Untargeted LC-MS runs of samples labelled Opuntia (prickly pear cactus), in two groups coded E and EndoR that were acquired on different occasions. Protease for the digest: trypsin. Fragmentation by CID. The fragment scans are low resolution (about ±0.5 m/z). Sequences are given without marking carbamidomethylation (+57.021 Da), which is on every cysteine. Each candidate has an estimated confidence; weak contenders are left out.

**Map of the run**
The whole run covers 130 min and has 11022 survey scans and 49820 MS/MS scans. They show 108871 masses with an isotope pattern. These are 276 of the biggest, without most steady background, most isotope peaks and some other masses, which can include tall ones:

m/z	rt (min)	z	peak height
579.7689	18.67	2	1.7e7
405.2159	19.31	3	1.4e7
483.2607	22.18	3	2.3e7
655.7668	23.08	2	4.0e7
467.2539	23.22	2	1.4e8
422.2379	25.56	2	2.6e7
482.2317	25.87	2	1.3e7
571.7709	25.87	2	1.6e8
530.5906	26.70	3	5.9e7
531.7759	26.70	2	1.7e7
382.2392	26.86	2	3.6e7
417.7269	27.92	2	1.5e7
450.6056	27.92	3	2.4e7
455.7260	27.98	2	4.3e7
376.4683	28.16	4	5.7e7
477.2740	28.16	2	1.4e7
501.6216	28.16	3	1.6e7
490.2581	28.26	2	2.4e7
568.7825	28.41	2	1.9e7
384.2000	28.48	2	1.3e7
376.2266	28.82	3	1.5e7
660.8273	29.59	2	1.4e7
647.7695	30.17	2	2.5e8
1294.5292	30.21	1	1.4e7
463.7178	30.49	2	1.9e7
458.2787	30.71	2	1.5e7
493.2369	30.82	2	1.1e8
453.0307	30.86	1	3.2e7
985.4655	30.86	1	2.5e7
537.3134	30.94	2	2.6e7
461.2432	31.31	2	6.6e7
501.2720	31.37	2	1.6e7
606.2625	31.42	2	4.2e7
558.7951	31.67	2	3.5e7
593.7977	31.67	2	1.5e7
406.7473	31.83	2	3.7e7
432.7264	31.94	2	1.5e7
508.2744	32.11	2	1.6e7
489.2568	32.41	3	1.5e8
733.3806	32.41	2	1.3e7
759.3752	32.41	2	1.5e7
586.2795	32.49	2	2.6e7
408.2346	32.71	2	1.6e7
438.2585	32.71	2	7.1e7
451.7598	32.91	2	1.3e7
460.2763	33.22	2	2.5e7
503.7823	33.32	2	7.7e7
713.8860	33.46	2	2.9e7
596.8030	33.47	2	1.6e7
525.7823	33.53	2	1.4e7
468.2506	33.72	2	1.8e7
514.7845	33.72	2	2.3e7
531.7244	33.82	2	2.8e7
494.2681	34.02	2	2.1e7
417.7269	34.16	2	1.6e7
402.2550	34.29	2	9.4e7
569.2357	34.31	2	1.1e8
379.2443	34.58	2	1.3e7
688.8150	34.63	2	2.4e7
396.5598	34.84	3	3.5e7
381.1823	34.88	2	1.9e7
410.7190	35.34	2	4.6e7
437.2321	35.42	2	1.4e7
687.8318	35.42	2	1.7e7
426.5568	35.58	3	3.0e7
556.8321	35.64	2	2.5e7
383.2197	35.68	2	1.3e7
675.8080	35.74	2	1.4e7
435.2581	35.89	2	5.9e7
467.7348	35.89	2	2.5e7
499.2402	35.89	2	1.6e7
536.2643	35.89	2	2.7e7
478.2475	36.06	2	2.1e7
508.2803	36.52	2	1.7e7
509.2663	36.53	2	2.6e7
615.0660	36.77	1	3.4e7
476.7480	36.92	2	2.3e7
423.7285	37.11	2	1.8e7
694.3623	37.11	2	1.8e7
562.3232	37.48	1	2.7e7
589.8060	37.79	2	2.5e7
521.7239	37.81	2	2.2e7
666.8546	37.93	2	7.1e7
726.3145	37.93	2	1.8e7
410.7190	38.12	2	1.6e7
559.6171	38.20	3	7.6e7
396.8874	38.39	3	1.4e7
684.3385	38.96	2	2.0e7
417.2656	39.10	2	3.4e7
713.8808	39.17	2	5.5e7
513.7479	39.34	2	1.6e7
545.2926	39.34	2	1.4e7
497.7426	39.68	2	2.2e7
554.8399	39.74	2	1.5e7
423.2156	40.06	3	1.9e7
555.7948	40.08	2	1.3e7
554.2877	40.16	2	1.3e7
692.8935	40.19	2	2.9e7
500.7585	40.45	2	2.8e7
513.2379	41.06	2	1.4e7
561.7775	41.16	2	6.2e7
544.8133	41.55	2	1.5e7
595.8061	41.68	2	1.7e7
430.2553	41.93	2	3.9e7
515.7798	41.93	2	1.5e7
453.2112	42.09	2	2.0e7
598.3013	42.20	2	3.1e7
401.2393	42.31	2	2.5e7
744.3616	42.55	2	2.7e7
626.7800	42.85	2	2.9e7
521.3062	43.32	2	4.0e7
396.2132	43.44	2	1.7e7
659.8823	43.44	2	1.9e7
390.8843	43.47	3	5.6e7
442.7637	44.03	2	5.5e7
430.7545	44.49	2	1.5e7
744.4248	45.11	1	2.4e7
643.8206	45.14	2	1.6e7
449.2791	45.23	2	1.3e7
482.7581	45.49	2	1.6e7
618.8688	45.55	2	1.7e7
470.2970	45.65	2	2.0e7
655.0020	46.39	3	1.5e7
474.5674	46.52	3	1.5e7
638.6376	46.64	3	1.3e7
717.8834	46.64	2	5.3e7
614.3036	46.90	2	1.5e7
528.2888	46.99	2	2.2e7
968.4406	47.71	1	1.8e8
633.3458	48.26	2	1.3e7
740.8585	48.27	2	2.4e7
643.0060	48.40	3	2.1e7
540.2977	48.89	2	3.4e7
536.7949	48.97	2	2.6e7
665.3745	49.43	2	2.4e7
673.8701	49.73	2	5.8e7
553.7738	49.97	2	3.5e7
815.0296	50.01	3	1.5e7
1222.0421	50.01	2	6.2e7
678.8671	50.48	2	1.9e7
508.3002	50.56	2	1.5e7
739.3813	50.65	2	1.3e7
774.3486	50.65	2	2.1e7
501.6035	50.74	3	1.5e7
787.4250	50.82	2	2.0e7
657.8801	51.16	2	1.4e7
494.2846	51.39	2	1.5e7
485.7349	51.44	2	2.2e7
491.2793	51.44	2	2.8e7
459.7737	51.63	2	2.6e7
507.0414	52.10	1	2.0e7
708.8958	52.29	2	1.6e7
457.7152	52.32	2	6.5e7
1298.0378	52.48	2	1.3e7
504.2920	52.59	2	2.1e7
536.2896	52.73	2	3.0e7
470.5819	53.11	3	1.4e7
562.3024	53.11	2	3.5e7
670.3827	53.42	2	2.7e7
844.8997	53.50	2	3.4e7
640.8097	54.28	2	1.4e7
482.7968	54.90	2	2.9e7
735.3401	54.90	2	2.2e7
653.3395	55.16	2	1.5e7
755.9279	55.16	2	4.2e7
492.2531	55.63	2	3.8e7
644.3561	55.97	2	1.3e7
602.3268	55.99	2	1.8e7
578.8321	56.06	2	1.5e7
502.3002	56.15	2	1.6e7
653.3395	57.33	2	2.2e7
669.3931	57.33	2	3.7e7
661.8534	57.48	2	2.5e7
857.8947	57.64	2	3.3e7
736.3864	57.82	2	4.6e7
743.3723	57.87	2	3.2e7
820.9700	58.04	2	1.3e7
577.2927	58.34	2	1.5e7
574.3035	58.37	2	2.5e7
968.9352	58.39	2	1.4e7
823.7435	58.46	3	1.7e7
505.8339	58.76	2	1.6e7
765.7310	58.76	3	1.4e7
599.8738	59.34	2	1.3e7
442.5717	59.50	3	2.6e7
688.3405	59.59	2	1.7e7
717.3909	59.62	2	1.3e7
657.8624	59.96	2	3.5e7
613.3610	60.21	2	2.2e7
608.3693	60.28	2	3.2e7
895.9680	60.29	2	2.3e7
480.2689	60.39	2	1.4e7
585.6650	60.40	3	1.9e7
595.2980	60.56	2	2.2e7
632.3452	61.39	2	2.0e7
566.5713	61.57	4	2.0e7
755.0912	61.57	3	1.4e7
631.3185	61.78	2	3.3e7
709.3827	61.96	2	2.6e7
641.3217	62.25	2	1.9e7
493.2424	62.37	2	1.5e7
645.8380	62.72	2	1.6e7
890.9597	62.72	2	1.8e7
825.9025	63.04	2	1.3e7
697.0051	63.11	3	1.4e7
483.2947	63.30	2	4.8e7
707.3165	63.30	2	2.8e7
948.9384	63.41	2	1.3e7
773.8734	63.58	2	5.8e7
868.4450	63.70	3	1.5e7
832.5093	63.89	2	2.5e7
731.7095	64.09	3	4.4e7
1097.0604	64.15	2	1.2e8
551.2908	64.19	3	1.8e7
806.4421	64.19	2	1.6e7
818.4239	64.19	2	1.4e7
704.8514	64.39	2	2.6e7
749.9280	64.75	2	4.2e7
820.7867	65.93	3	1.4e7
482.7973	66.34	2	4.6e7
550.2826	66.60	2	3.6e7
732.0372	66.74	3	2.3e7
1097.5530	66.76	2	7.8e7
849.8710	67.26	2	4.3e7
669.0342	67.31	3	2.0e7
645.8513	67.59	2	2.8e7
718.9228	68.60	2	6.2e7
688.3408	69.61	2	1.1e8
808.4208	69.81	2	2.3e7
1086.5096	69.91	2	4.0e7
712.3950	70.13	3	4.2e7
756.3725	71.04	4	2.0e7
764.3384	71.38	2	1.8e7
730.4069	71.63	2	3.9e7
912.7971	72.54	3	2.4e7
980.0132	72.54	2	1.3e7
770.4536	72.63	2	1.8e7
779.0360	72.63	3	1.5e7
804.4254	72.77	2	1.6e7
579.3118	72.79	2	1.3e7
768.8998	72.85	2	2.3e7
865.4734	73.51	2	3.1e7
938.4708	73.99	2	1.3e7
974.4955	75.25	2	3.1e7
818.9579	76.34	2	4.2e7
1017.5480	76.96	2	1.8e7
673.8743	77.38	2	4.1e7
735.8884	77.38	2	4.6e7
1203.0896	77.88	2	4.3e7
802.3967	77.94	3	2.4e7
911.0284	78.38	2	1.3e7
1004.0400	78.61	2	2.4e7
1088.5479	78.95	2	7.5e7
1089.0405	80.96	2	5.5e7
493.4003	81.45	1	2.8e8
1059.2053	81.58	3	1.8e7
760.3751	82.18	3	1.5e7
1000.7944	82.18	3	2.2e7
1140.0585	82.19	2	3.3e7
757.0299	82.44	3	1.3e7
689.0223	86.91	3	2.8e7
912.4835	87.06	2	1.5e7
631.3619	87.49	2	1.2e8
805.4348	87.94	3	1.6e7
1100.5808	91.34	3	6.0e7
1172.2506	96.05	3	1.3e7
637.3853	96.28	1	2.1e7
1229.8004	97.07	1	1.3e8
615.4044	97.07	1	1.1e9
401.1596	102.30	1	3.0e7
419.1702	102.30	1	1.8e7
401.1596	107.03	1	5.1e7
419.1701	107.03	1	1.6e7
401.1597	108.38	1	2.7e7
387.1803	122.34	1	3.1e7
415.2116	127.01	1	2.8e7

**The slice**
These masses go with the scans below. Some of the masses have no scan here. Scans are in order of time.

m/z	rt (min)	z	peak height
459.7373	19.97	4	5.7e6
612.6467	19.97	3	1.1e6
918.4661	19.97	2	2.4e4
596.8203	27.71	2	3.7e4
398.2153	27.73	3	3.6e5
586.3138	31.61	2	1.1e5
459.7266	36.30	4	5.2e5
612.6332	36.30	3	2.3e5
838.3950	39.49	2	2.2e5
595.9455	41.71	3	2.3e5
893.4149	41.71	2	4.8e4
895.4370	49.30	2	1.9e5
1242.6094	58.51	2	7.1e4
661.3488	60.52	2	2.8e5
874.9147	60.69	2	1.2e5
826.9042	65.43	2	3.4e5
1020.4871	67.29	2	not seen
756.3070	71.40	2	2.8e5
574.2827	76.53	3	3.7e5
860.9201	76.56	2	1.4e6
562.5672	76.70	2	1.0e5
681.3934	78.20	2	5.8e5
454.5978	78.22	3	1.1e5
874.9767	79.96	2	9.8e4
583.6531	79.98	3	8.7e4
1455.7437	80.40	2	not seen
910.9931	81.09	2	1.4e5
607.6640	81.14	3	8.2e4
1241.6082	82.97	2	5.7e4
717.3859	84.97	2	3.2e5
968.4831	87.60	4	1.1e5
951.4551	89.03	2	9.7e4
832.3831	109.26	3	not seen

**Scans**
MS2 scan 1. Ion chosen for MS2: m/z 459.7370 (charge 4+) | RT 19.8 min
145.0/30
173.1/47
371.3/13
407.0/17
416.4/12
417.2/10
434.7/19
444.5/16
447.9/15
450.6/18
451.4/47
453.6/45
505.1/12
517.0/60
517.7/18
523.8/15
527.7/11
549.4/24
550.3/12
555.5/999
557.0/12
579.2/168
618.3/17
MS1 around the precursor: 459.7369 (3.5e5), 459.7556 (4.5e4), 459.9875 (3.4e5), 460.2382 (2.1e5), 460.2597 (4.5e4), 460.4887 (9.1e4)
ID: TADGDEGGKHHLISATVK [90%]
Peaks accounted for: 145.0 -> a2, 173.1 -> b2, 517.0 -> y15+++, 555.5 -> y16+++, 579.2 -> y17+++

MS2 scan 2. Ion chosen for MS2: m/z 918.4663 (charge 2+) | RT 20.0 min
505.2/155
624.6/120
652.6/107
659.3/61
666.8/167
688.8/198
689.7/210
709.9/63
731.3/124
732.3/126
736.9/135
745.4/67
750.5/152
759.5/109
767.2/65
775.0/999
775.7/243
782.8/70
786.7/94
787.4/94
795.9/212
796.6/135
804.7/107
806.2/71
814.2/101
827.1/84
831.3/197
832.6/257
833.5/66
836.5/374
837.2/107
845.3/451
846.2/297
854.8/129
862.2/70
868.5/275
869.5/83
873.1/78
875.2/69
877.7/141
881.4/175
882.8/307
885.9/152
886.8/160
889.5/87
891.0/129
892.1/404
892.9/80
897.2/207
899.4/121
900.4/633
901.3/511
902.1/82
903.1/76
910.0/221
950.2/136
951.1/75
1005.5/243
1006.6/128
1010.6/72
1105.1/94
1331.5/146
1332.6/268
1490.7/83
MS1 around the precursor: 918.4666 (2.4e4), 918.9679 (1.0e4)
ID: TADGDEGGKHHLISATVK [99%]
Peaks accounted for: 505.2 -> y5, 624.6 -> y12++, 688.8 -> y13++, 709.9 -> b14++, 731.3 -> y7, 745.4 -> b15++, 775.0 -> y15++, 814.2 -> b9-NH3, 831.3 -> b9, 832.6 -> y16++, 845.3 -> b17++, 868.5 -> y8, 869.5 -> y8 iso1, 950.2 -> b10-H2O, 951.1 -> b10-H2O iso1, 1005.5 -> y9, 1006.6 -> y9 iso1, 1331.5 -> b13

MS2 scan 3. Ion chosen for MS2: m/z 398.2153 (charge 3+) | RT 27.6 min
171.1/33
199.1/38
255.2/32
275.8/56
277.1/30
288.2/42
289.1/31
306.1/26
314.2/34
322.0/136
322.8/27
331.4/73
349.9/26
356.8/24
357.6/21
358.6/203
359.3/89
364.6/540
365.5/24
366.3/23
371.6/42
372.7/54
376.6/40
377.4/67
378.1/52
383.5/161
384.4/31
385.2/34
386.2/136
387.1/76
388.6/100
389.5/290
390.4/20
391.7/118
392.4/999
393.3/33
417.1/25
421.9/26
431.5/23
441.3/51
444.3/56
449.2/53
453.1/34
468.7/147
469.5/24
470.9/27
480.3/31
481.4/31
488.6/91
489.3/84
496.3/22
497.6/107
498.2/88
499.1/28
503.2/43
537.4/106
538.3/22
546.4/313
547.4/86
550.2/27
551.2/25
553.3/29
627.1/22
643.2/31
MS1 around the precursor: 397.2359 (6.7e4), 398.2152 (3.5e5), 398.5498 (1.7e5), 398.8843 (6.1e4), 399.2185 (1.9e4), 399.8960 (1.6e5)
ID: TPLHTPEELR [99%]
Peaks accounted for: 199.1 -> b2, 288.2 -> y2, 322.0 -> y5++, 364.6 -> y9+++, 388.6 -> b7++, 392.4 -> prec-H2O+++, 449.2 -> b4, 498.2 -> y8++, 537.4 -> y9-H2O++, 546.4 -> y4 or y9++

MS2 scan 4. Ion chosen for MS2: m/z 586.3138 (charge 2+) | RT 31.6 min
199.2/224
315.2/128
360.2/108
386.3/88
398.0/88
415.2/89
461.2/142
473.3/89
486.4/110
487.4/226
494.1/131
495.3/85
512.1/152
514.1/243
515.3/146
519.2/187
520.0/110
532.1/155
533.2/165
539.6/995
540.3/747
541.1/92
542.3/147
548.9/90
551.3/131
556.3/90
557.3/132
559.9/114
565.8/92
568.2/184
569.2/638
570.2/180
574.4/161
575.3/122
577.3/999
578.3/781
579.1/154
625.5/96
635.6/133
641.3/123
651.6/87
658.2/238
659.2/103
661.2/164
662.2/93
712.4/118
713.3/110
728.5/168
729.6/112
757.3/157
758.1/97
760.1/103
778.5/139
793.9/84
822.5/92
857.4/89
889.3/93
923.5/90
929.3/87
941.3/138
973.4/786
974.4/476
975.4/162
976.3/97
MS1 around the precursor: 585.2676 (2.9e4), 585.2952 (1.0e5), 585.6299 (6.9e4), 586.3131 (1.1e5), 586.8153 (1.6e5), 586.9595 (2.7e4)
ID: VVSEVDVEAPK [98%]
Peaks accounted for: 199.2 -> b2, 315.2 -> y3, 415.2 -> b4, 487.4 -> y9++, 514.1 -> b5, 577.3 -> prec-H2O++, 658.2 -> y6, 659.2 -> y6 iso1, 728.5 -> b7, 757.3 -> y7, 758.1 -> y7 iso1, 857.4 -> b8, 973.4 -> y9, 974.4 -> y9 iso1

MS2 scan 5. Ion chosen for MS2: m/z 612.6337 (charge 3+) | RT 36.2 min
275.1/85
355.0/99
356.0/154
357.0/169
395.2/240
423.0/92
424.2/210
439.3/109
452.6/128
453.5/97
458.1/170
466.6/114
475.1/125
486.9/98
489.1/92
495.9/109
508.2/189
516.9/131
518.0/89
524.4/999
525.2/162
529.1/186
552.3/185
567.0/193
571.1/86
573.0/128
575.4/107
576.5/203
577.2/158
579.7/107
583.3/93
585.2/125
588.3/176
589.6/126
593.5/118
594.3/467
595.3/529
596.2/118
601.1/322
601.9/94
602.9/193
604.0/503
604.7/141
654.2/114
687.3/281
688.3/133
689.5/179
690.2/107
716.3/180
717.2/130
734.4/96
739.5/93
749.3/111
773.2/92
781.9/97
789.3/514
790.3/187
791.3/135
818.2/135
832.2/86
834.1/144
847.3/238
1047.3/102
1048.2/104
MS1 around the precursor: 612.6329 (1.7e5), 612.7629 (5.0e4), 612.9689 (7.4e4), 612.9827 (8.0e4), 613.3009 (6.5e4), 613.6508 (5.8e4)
ID: GLGMHVISHDPYAPADR [99%]
Peaks accounted for: 452.6 -> y8++, 458.1 -> y4, 466.6 -> b9++, 524.4 -> b10++, 529.1 -> y5, 573.0 -> b11++, 577.2 -> b6-H2O, 595.3 -> b6, 596.2 -> b6 iso1, 654.2 -> b12++, 739.5 -> y13++, 789.3 -> y7, 790.3 -> y7 iso1, 1047.3 -> b10

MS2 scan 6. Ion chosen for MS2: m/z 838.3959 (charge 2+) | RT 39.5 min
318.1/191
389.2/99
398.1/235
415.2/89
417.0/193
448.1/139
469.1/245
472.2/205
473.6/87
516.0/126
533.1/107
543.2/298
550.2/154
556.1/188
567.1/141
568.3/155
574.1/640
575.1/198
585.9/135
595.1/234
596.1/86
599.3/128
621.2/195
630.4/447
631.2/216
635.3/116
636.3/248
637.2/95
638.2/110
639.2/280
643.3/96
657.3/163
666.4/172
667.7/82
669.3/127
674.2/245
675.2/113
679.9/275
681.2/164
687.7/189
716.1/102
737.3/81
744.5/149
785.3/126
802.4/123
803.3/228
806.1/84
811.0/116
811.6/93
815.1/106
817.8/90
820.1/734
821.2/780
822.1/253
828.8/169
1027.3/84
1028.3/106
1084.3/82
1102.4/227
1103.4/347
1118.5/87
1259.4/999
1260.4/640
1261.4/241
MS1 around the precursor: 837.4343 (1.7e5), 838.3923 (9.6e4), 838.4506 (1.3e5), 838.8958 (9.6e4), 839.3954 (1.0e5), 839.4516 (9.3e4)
ID: SMVVPSDSEGLPSDQK [90%]
Peaks accounted for: 318.1 -> b3, 417.0 -> b4, 574.1 -> y5, 575.1 -> y5 iso1, 630.4 -> y12++, 669.3 -> y6-H2O, 679.9 -> y13++, 716.1 -> b7, 785.3 -> b8-H2O, 803.3 -> b8, 1084.3 -> b11-H2O, 1102.4 -> b11, 1259.4 -> y12, 1260.4 -> y12 iso1

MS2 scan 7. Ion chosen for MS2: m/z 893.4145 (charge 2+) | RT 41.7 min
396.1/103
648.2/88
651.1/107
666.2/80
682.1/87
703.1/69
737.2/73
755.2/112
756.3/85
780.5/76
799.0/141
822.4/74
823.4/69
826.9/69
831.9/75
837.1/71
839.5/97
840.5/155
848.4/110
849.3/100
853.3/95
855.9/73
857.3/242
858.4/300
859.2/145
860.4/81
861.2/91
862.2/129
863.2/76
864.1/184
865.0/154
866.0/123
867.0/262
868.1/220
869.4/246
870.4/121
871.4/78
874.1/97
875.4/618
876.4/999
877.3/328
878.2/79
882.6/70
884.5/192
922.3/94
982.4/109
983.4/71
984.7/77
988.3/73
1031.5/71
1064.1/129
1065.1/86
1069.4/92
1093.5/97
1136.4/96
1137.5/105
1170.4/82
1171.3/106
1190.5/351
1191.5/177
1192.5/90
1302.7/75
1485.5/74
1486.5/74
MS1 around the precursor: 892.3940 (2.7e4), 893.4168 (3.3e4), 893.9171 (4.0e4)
ID: HYLAMTSGGLGAYSDSR [90%]
Peaks accounted for: 396.1 -> b3-H2O, 737.2 -> y7-H2O, 755.2 -> y7, 861.2 -> b8, 884.5 -> prec-H2O++, 982.4 -> y10, 983.4 -> y10 iso1, 1031.5 -> b10, 1069.4 -> y11, 1170.4 -> y12, 1485.5 -> y15, 1486.5 -> y15 iso1

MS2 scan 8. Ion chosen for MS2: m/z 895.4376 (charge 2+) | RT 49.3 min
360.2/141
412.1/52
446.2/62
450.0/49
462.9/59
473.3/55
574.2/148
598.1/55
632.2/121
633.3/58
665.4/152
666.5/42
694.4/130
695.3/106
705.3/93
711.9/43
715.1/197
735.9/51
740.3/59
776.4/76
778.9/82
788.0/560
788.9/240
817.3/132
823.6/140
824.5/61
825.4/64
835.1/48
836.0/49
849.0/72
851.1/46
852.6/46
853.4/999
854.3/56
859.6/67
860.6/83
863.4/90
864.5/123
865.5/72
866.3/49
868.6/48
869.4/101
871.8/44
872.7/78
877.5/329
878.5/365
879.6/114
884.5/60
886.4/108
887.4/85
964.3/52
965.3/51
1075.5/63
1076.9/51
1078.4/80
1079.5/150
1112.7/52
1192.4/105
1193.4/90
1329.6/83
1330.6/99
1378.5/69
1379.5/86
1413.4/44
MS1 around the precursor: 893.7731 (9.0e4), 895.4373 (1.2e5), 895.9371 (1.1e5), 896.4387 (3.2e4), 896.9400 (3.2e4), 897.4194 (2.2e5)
ID: SGAPVWNNTSAMTIGQR [99%]
Peaks accounted for: 360.2 -> y3, 412.1 -> b5, 473.3 -> y4, 574.2 -> y5, 598.1 -> b6, 694.4 -> b7-H2O, 705.3 -> y6, 776.4 -> y7, 778.9 -> y14-H2O++, 788.0 -> y14++, 823.6 -> y15++, 863.4 -> y8, 886.4 -> prec-H2O++, 964.3 -> y9, 1078.4 -> y10, 1192.4 -> y11, 1193.4 -> y11 iso1, 1378.5 -> y12

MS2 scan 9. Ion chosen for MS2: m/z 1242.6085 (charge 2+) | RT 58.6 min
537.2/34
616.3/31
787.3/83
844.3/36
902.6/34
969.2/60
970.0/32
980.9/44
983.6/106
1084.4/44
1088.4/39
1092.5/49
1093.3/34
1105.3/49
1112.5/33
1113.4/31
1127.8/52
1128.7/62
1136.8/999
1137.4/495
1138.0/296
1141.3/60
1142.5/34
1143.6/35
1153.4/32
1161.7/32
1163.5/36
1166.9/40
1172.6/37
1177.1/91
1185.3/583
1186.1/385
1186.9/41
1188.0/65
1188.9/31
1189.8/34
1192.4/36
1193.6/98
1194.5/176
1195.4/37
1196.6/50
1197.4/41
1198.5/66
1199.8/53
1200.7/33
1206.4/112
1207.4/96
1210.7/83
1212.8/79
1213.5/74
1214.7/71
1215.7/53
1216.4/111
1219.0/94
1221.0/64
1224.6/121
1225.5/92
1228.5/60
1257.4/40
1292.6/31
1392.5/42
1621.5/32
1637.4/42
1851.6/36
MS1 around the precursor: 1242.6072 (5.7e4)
ID: NPPPQVQTTEYSGPSLSYYINK via the M+1 peak [75%]
Peaks accounted for: 537.2 -> y4, 616.3 -> b6-NH3, 787.3 -> y6, 844.3 -> b8-H2O, 1092.5 -> b10, 1093.3 -> b10 iso1, 1136.8 -> y20++, 1185.3 -> y21++, 1210.7 -> y11-H2O, 1228.5 -> y11

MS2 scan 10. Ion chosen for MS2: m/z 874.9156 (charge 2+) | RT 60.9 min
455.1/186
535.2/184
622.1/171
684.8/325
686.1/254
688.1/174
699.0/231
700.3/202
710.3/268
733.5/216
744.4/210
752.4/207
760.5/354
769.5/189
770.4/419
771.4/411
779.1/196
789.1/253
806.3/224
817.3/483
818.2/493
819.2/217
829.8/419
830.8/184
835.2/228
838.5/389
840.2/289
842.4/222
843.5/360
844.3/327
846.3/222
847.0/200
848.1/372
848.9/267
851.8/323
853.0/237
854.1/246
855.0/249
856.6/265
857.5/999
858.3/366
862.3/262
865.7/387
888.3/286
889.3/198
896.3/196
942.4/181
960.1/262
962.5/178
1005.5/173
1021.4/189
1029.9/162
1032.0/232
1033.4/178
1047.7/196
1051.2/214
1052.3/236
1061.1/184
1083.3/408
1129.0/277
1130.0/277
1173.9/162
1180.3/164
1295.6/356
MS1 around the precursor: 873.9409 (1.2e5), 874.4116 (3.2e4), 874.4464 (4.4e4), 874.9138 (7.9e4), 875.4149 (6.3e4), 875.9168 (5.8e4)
ID: GGPELDEYAEAEELVK [99%]
Peaks accounted for: 688.1 -> y6, 769.5 -> y13++, 817.3 -> y7, 818.2 -> y14++, 865.7 -> prec-H2O++, 888.3 -> y8, 889.3 -> y8 iso1, 1033.4 -> y9-H2O or a10, 1180.3 -> y10, 1295.6 -> y11

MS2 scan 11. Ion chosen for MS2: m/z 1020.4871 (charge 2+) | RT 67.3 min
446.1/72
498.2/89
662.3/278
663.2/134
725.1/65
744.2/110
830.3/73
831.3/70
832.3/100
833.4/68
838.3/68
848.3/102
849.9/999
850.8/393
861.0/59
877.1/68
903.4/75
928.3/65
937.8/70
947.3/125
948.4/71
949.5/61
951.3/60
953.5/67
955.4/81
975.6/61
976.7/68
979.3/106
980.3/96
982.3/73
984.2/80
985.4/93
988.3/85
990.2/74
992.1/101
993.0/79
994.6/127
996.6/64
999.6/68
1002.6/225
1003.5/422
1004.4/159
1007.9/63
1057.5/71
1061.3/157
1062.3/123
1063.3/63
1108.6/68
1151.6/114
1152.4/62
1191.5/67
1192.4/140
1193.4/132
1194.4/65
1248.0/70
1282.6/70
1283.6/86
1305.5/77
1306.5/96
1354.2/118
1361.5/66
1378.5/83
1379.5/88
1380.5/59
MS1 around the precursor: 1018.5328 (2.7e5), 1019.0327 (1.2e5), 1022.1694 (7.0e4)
ID: SLEELYLMNDGISEEAAR [90%]
Peaks accounted for: 446.1 -> y4, 662.3 -> y6, 663.2 -> y6 iso1, 830.3 -> b7-H2O, 832.3 -> y8, 833.4 -> y8 iso1, 848.3 -> b7, 947.3 -> y9, 948.4 -> y9 iso1, 951.3 -> a8, 979.3 -> b8, 1061.3 -> y10, 1062.3 -> y10 iso1, 1191.5 -> b10-NH3, 1192.4 -> y11, 1193.4 -> y11 iso1, 1305.5 -> y12, 1361.5 -> b12-NH3, 1378.5 -> b12, 1379.5 -> b12 iso1

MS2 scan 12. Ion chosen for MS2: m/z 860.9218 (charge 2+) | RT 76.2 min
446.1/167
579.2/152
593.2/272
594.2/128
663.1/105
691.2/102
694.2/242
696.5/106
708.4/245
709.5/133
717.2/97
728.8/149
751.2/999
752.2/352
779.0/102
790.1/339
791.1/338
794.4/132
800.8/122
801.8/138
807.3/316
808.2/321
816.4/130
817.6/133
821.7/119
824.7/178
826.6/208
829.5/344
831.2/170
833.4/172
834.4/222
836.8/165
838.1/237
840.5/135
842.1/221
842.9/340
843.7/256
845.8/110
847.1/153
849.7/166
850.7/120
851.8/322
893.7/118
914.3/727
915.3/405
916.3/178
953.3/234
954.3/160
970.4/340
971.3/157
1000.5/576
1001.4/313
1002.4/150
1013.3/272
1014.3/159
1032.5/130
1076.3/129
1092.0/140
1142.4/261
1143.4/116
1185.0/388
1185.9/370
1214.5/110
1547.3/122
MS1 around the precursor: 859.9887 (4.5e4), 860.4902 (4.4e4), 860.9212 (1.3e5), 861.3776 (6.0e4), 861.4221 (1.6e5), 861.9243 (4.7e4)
ID: VFNFAEVYGTFDGVR [99%]
Peaks accounted for: 446.1 -> y4, 579.2 -> b5, 593.2 -> y5, 594.2 -> y5 iso1, 691.2 -> b6-NH3, 694.2 -> y6, 751.2 -> y7, 752.2 -> y7 iso1, 807.3 -> b7, 851.8 -> prec-H2O++, 914.3 -> y8, 915.3 -> y8 iso1, 953.3 -> b8-NH3, 954.3 -> b8-NH3 iso1, 970.4 -> b8, 971.3 -> b8 iso1, 1013.3 -> y9, 1014.3 -> y9 iso1, 1142.4 -> y10, 1143.4 -> y10 iso1

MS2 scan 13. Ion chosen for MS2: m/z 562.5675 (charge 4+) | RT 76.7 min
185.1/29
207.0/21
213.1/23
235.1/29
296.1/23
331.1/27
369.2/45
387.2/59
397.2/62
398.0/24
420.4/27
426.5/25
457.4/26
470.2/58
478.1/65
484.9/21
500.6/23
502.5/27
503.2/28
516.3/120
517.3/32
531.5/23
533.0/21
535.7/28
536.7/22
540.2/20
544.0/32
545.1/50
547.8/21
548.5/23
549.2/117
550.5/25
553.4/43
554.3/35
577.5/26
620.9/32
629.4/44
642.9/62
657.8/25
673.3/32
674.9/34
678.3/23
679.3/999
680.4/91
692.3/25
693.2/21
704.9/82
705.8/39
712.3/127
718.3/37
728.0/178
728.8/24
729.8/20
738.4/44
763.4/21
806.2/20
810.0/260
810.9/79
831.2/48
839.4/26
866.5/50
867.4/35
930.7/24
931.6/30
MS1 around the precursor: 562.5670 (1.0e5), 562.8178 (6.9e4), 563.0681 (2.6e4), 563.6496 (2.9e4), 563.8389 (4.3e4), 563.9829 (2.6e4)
ID: IVGAHFFSPAHIMPLLEIVR [95%]
Peaks accounted for: 213.1 -> b2, 387.2 -> y3, 478.1 -> b5, 516.3 -> y4, 517.3 -> y4 iso1, 629.4 -> y5, 679.3 -> y18+++, 704.9 -> b13++, 712.3 -> y19+++, 810.0 -> b15++, 839.4 -> y7

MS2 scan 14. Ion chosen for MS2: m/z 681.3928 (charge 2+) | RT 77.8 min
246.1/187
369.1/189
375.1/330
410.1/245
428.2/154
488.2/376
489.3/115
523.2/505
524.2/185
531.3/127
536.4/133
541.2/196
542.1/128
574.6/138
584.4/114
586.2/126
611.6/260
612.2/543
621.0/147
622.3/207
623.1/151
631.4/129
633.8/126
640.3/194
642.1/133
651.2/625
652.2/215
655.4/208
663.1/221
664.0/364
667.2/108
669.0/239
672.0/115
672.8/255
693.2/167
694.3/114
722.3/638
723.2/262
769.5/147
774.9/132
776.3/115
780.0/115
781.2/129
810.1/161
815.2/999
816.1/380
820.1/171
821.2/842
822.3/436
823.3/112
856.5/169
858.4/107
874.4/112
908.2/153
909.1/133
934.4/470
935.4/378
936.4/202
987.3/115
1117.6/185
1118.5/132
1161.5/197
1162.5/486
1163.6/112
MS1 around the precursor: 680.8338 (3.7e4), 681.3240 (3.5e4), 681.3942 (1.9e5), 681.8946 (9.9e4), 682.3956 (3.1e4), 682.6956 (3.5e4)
ID: TVGGLIVAYLEAR [99%]
Peaks accounted for: 246.1 -> y2, 375.1 -> y3, 410.1 -> b5-H2O, 428.2 -> b5, 488.2 -> y4, 489.3 -> y4 iso1, 523.2 -> b6-H2O, 524.2 -> b6-H2O iso1, 541.2 -> b6, 622.3 -> b7-H2O, 640.3 -> b7, 651.2 -> y5, 652.2 -> y5 iso1, 693.2 -> b8-H2O, 722.3 -> y6, 723.2 -> y6 iso1, 821.2 -> y7, 822.3 -> y7 iso1, 856.5 -> b9-H2O, 874.4 -> b9, 934.4 -> y8, 987.3 -> b10, 1161.5 -> y11

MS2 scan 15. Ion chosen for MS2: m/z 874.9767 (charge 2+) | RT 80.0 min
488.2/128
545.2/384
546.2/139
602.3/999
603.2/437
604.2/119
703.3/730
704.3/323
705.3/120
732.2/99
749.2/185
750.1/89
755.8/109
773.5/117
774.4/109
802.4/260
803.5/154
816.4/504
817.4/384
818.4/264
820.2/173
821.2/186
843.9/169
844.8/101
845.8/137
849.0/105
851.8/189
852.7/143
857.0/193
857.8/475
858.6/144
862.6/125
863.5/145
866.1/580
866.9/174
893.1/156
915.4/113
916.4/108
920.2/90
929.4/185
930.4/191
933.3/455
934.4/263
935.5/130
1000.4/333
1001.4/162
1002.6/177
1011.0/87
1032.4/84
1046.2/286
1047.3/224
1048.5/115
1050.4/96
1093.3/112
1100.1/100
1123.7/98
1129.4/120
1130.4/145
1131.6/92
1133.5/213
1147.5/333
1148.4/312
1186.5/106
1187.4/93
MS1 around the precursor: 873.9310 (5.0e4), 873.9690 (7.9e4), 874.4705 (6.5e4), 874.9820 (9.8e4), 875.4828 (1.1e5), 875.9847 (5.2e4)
ID: EYLDDIAILTGGTVIR [90%]
Peaks accounted for: 488.2 -> y4, 545.2 -> y5, 546.2 -> y5 iso1, 602.3 -> y6, 603.2 -> y6 iso1, 703.3 -> y7, 704.3 -> y7 iso1, 749.2 -> b6, 750.1 -> b6 iso1, 816.4 -> y8, 820.2 -> b7, 866.1 -> prec-H2O++, 915.4 -> b8-H2O, 929.4 -> y9, 933.3 -> b8, 934.4 -> b8 iso1, 1000.4 -> y10, 1001.4 -> y10 iso1, 1147.5 -> b10, 1186.5 -> b11-H2O, 1187.4 -> b11-H2O iso1

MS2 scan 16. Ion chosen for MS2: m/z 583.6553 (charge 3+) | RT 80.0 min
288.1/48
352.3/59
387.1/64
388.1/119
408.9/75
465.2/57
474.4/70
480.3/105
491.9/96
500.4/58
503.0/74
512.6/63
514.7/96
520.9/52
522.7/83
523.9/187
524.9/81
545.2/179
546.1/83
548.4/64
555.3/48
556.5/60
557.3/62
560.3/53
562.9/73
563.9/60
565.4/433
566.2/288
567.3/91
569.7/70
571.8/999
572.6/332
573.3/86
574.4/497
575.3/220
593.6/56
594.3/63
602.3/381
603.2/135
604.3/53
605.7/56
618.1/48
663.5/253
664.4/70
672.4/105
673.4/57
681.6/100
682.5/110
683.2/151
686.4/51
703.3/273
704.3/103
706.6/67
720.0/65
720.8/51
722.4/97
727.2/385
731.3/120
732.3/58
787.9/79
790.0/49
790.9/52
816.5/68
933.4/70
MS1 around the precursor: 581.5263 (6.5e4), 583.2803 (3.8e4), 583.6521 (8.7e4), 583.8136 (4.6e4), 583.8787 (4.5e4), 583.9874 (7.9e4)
The same neutral mass as scan 15, in a different charge state and at about the same time. The peaks in common include scan 15's b8, y5, y6, y7 and y8.
ID: EYLDDIAILTGGTVIR [99%]
Peaks accounted for: 288.1 -> y2, 387.1 -> y3, 388.1 -> b3-H2O, 408.9 -> y8++, 465.2 -> y9++, 491.9 -> y10-H2O++, 514.7 -> b9-H2O++, 523.9 -> b9++, 545.2 -> y5, 546.1 -> y5 iso1, 557.3 -> y11++, 565.4 -> b10-H2O++, 574.4 -> b10++, 602.3 -> y6, 603.2 -> y6 iso1, 663.5 -> y13-H2O++, 672.4 -> y13++, 681.6 -> b13++, 703.3 -> y7, 704.3 -> y7 iso1, 722.4 -> b14-H2O++, 731.3 -> b14++ or b6-H2O, 816.5 -> y8, 933.4 -> b8

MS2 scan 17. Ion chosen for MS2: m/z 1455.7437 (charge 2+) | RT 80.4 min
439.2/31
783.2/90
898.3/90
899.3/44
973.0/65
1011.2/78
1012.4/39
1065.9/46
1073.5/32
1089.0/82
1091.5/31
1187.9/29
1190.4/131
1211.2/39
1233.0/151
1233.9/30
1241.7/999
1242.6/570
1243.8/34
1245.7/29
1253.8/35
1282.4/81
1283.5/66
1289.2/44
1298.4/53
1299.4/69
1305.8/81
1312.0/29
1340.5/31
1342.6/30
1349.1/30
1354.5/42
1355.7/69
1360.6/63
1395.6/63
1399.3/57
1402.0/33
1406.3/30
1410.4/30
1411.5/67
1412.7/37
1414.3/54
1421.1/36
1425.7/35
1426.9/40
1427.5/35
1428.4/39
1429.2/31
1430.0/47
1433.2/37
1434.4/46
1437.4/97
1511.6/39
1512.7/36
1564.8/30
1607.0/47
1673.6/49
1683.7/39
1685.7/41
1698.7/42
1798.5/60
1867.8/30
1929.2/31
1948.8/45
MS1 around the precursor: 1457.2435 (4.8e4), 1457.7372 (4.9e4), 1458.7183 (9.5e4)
ID: TVDIPPSALAFDATTGAGTIIDSGTVYTR [99%]
Peaks accounted for: 439.2 -> y3, 783.2 -> y7, 898.3 -> y8, 899.3 -> y8 iso1, 1011.2 -> y9, 1012.4 -> y9 iso1, 1233.0 -> y25-H2O++ or y25-NH3++, 1241.7 -> y25++, 1282.4 -> y12, 1283.5 -> y12 iso1, 1298.4 -> b13, 1355.7 -> y27++, 1410.4 -> y14, 1511.6 -> y15, 1512.7 -> y15 iso1, 1683.7 -> y17, 1685.7 -> b18

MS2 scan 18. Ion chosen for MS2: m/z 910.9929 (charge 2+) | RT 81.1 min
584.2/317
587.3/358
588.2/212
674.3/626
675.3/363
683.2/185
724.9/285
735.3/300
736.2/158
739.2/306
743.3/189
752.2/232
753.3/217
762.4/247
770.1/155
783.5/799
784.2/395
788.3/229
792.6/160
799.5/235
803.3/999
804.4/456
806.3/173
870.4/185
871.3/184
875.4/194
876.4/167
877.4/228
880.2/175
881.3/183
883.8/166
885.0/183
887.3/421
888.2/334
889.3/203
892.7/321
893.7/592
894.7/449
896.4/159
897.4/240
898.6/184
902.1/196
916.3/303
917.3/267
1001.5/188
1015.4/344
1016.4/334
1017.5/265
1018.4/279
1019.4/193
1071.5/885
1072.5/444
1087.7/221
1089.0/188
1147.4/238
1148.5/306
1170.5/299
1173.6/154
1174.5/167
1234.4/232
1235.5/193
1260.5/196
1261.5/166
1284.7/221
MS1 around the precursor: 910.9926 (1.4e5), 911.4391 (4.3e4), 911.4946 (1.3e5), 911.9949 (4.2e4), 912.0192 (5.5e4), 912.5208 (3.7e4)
ID: SVNFLSSAVLESDAILR [99%]
Peaks accounted for: 587.3 -> y5, 674.3 -> y6, 675.3 -> y6 iso1, 735.3 -> b7, 736.2 -> b7 iso1, 788.3 -> b8-H2O, 803.3 -> y7, 804.4 -> y7 iso1, 806.3 -> b8, 887.3 -> b9-H2O, 902.1 -> prec-H2O++, 916.3 -> y8, 1015.4 -> y9, 1018.4 -> b10, 1019.4 -> b10 iso1, 1173.6 -> y11, 1234.4 -> b12, 1235.5 -> b12 iso1, 1260.5 -> y12, 1261.5 -> y12 iso1

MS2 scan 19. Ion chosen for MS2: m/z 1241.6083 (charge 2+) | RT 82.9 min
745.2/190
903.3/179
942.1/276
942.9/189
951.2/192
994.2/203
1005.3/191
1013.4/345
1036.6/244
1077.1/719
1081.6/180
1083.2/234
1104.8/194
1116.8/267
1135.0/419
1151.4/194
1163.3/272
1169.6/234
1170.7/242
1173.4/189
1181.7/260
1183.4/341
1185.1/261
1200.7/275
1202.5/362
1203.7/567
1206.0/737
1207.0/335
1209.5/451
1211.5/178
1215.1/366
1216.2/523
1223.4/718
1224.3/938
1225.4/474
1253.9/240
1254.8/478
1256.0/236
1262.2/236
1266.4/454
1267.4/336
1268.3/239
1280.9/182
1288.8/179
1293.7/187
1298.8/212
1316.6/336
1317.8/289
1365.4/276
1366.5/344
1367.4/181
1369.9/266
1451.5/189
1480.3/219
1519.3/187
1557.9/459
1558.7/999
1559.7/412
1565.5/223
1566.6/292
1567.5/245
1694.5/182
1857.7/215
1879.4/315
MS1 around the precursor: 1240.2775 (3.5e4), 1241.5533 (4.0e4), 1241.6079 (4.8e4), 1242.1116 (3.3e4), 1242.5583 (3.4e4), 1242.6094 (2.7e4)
ID: LTDPAQYQSIVDAEWNIIYDK [90%]
Peaks accounted for: 1077.1 -> y18++, 1135.0 -> y19++, 1151.4 -> y9, 1185.1 -> y20++, 1266.4 -> y10, 1267.4 -> y10 iso1, 1365.4 -> y11, 1565.5 -> y13

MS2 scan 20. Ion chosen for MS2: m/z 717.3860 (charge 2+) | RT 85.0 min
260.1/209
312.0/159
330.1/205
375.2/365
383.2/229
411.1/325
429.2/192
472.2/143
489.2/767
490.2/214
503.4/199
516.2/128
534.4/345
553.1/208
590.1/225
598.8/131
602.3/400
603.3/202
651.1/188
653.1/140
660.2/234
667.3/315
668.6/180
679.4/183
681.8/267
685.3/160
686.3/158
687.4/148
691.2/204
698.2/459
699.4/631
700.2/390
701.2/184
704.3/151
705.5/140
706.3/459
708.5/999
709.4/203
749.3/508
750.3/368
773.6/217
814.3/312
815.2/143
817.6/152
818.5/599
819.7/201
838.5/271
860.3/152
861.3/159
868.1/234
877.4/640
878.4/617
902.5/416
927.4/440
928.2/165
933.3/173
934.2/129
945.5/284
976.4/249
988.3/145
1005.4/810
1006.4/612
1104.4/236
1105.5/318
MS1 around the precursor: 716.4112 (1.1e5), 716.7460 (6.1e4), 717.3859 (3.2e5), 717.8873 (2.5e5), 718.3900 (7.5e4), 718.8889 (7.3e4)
ID: ESIVQQFINDLK [99%]
Peaks accounted for: 260.1 -> y2, 312.0 -> b3-H2O, 330.1 -> b3, 375.2 -> y3, 411.1 -> b4-H2O, 429.2 -> b4, 472.2 -> y4-NH3, 489.2 -> y4, 490.2 -> y4 iso1, 503.4 -> y8++, 602.3 -> y5, 603.3 -> y5 iso1, 653.1 -> y11++, 667.3 -> b6-H2O, 685.3 -> b6, 708.5 -> prec-H2O++, 749.3 -> y6, 814.3 -> b7-H2O, 815.2 -> b7-H2O iso1, 860.3 -> y7-NH3, 877.4 -> y7, 945.5 -> b8, 1005.4 -> y8, 1006.4 -> y8 iso1, 1104.4 -> y9

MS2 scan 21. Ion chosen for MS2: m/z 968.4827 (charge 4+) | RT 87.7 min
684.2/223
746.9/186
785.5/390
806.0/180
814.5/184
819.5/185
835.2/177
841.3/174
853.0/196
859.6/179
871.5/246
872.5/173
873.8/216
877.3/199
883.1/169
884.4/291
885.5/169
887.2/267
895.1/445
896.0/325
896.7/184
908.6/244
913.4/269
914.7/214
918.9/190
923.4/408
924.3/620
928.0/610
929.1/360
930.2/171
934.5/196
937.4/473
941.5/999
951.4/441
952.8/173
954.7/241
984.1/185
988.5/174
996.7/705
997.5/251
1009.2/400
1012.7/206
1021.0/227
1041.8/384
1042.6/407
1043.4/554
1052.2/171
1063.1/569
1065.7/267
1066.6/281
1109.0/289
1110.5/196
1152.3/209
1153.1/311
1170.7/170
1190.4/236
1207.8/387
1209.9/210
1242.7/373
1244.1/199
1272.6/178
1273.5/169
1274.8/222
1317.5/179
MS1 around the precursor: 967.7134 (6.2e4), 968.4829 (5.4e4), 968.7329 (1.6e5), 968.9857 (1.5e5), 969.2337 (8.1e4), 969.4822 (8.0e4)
ID: RIEMYSPQFYAACTAGGILSCGLTHMAVTPLDLVK [90%]
Peaks accounted for: 684.2 -> y6, 785.5 -> y7, 877.3 -> b7, 884.4 -> y8, 885.5 -> y8 iso1, 928.0 -> y17++, 996.7 -> b27+++, 1009.2 -> b18++, 1041.8 -> y20++, 1065.7 -> b19++, 1207.8 -> y23++

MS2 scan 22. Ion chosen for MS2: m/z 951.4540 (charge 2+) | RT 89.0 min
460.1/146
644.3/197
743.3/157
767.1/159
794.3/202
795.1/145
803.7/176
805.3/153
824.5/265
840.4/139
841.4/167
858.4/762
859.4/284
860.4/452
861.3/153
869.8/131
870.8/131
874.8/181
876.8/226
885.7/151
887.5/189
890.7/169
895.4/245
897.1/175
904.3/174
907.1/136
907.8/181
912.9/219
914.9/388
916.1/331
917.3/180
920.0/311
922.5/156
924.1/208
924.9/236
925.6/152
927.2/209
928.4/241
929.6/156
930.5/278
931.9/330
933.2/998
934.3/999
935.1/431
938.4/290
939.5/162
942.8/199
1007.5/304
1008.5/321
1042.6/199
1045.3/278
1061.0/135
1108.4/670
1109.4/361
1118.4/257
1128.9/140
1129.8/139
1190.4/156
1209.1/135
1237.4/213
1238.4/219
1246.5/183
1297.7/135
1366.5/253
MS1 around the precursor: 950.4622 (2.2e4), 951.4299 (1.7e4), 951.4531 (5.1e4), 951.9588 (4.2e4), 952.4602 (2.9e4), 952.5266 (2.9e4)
ID: FSDDAEETFSEALSLLK [99%]
Peaks accounted for: 460.1 -> y4, 644.3 -> y6, 794.3 -> b7, 860.4 -> y8, 861.3 -> y8 iso1, 895.4 -> b8, 1007.5 -> y9, 1108.4 -> y10, 1109.4 -> y10 iso1, 1237.4 -> y11, 1366.5 -> y12

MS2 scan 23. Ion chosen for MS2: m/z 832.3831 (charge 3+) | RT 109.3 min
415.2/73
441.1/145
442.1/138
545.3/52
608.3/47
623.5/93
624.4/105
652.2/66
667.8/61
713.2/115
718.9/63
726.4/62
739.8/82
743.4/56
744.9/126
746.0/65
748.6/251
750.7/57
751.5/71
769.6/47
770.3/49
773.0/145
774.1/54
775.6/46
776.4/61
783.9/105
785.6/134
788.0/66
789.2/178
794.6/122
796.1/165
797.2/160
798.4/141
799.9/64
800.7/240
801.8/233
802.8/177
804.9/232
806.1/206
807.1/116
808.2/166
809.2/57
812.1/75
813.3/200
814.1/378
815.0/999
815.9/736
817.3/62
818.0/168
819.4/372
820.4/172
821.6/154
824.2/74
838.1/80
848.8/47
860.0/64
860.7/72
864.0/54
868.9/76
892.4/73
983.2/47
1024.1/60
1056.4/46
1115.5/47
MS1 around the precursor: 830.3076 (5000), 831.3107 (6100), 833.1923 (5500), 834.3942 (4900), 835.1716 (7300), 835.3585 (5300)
ID: unidentified

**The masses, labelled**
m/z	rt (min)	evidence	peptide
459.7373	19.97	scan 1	TADGDEGGKHHLISATVK
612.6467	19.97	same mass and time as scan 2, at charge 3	TADGDEGGKHHLISATVK
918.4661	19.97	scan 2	TADGDEGGKHHLISATVK
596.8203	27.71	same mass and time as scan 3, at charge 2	TPLHTPEELR
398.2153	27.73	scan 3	TPLHTPEELR
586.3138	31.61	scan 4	VVSEVDVEAPK
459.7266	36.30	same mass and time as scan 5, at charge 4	GLGMHVISHDPYAPADR
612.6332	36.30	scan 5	GLGMHVISHDPYAPADR
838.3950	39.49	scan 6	SMVVPSDSEGLPSDQK
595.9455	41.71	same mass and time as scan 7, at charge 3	HYLAMTSGGLGAYSDSR
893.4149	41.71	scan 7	HYLAMTSGGLGAYSDSR
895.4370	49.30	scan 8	SGAPVWNNTSAMTIGQR
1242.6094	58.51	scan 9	NPPPQVQTTEYSGPSLSYYINK via the M+1 peak (uncertain)
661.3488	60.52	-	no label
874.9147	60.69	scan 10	GGPELDEYAEAEELVK
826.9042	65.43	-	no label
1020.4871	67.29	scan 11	SLEELYLMNDGISEEAAR
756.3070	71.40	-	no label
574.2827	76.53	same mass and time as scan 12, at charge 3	VFNFAEVYGTFDGVR
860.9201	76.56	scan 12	VFNFAEVYGTFDGVR
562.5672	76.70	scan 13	IVGAHFFSPAHIMPLLEIVR
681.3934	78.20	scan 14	TVGGLIVAYLEAR
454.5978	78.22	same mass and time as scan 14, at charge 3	TVGGLIVAYLEAR
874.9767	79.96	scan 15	EYLDDIAILTGGTVIR
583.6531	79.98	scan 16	EYLDDIAILTGGTVIR
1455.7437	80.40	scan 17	TVDIPPSALAFDATTGAGTIIDSGTVYTR
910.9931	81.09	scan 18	SVNFLSSAVLESDAILR
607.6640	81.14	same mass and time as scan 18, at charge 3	SVNFLSSAVLESDAILR
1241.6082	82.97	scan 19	LTDPAQYQSIVDAEWNIIYDK
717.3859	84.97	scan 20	ESIVQQFINDLK
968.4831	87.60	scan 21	RIEMYSPQFYAACTAGGILSCGLTHMAVTPLDLVK
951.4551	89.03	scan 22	FSDDAEETFSEALSLLK
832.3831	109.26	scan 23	no label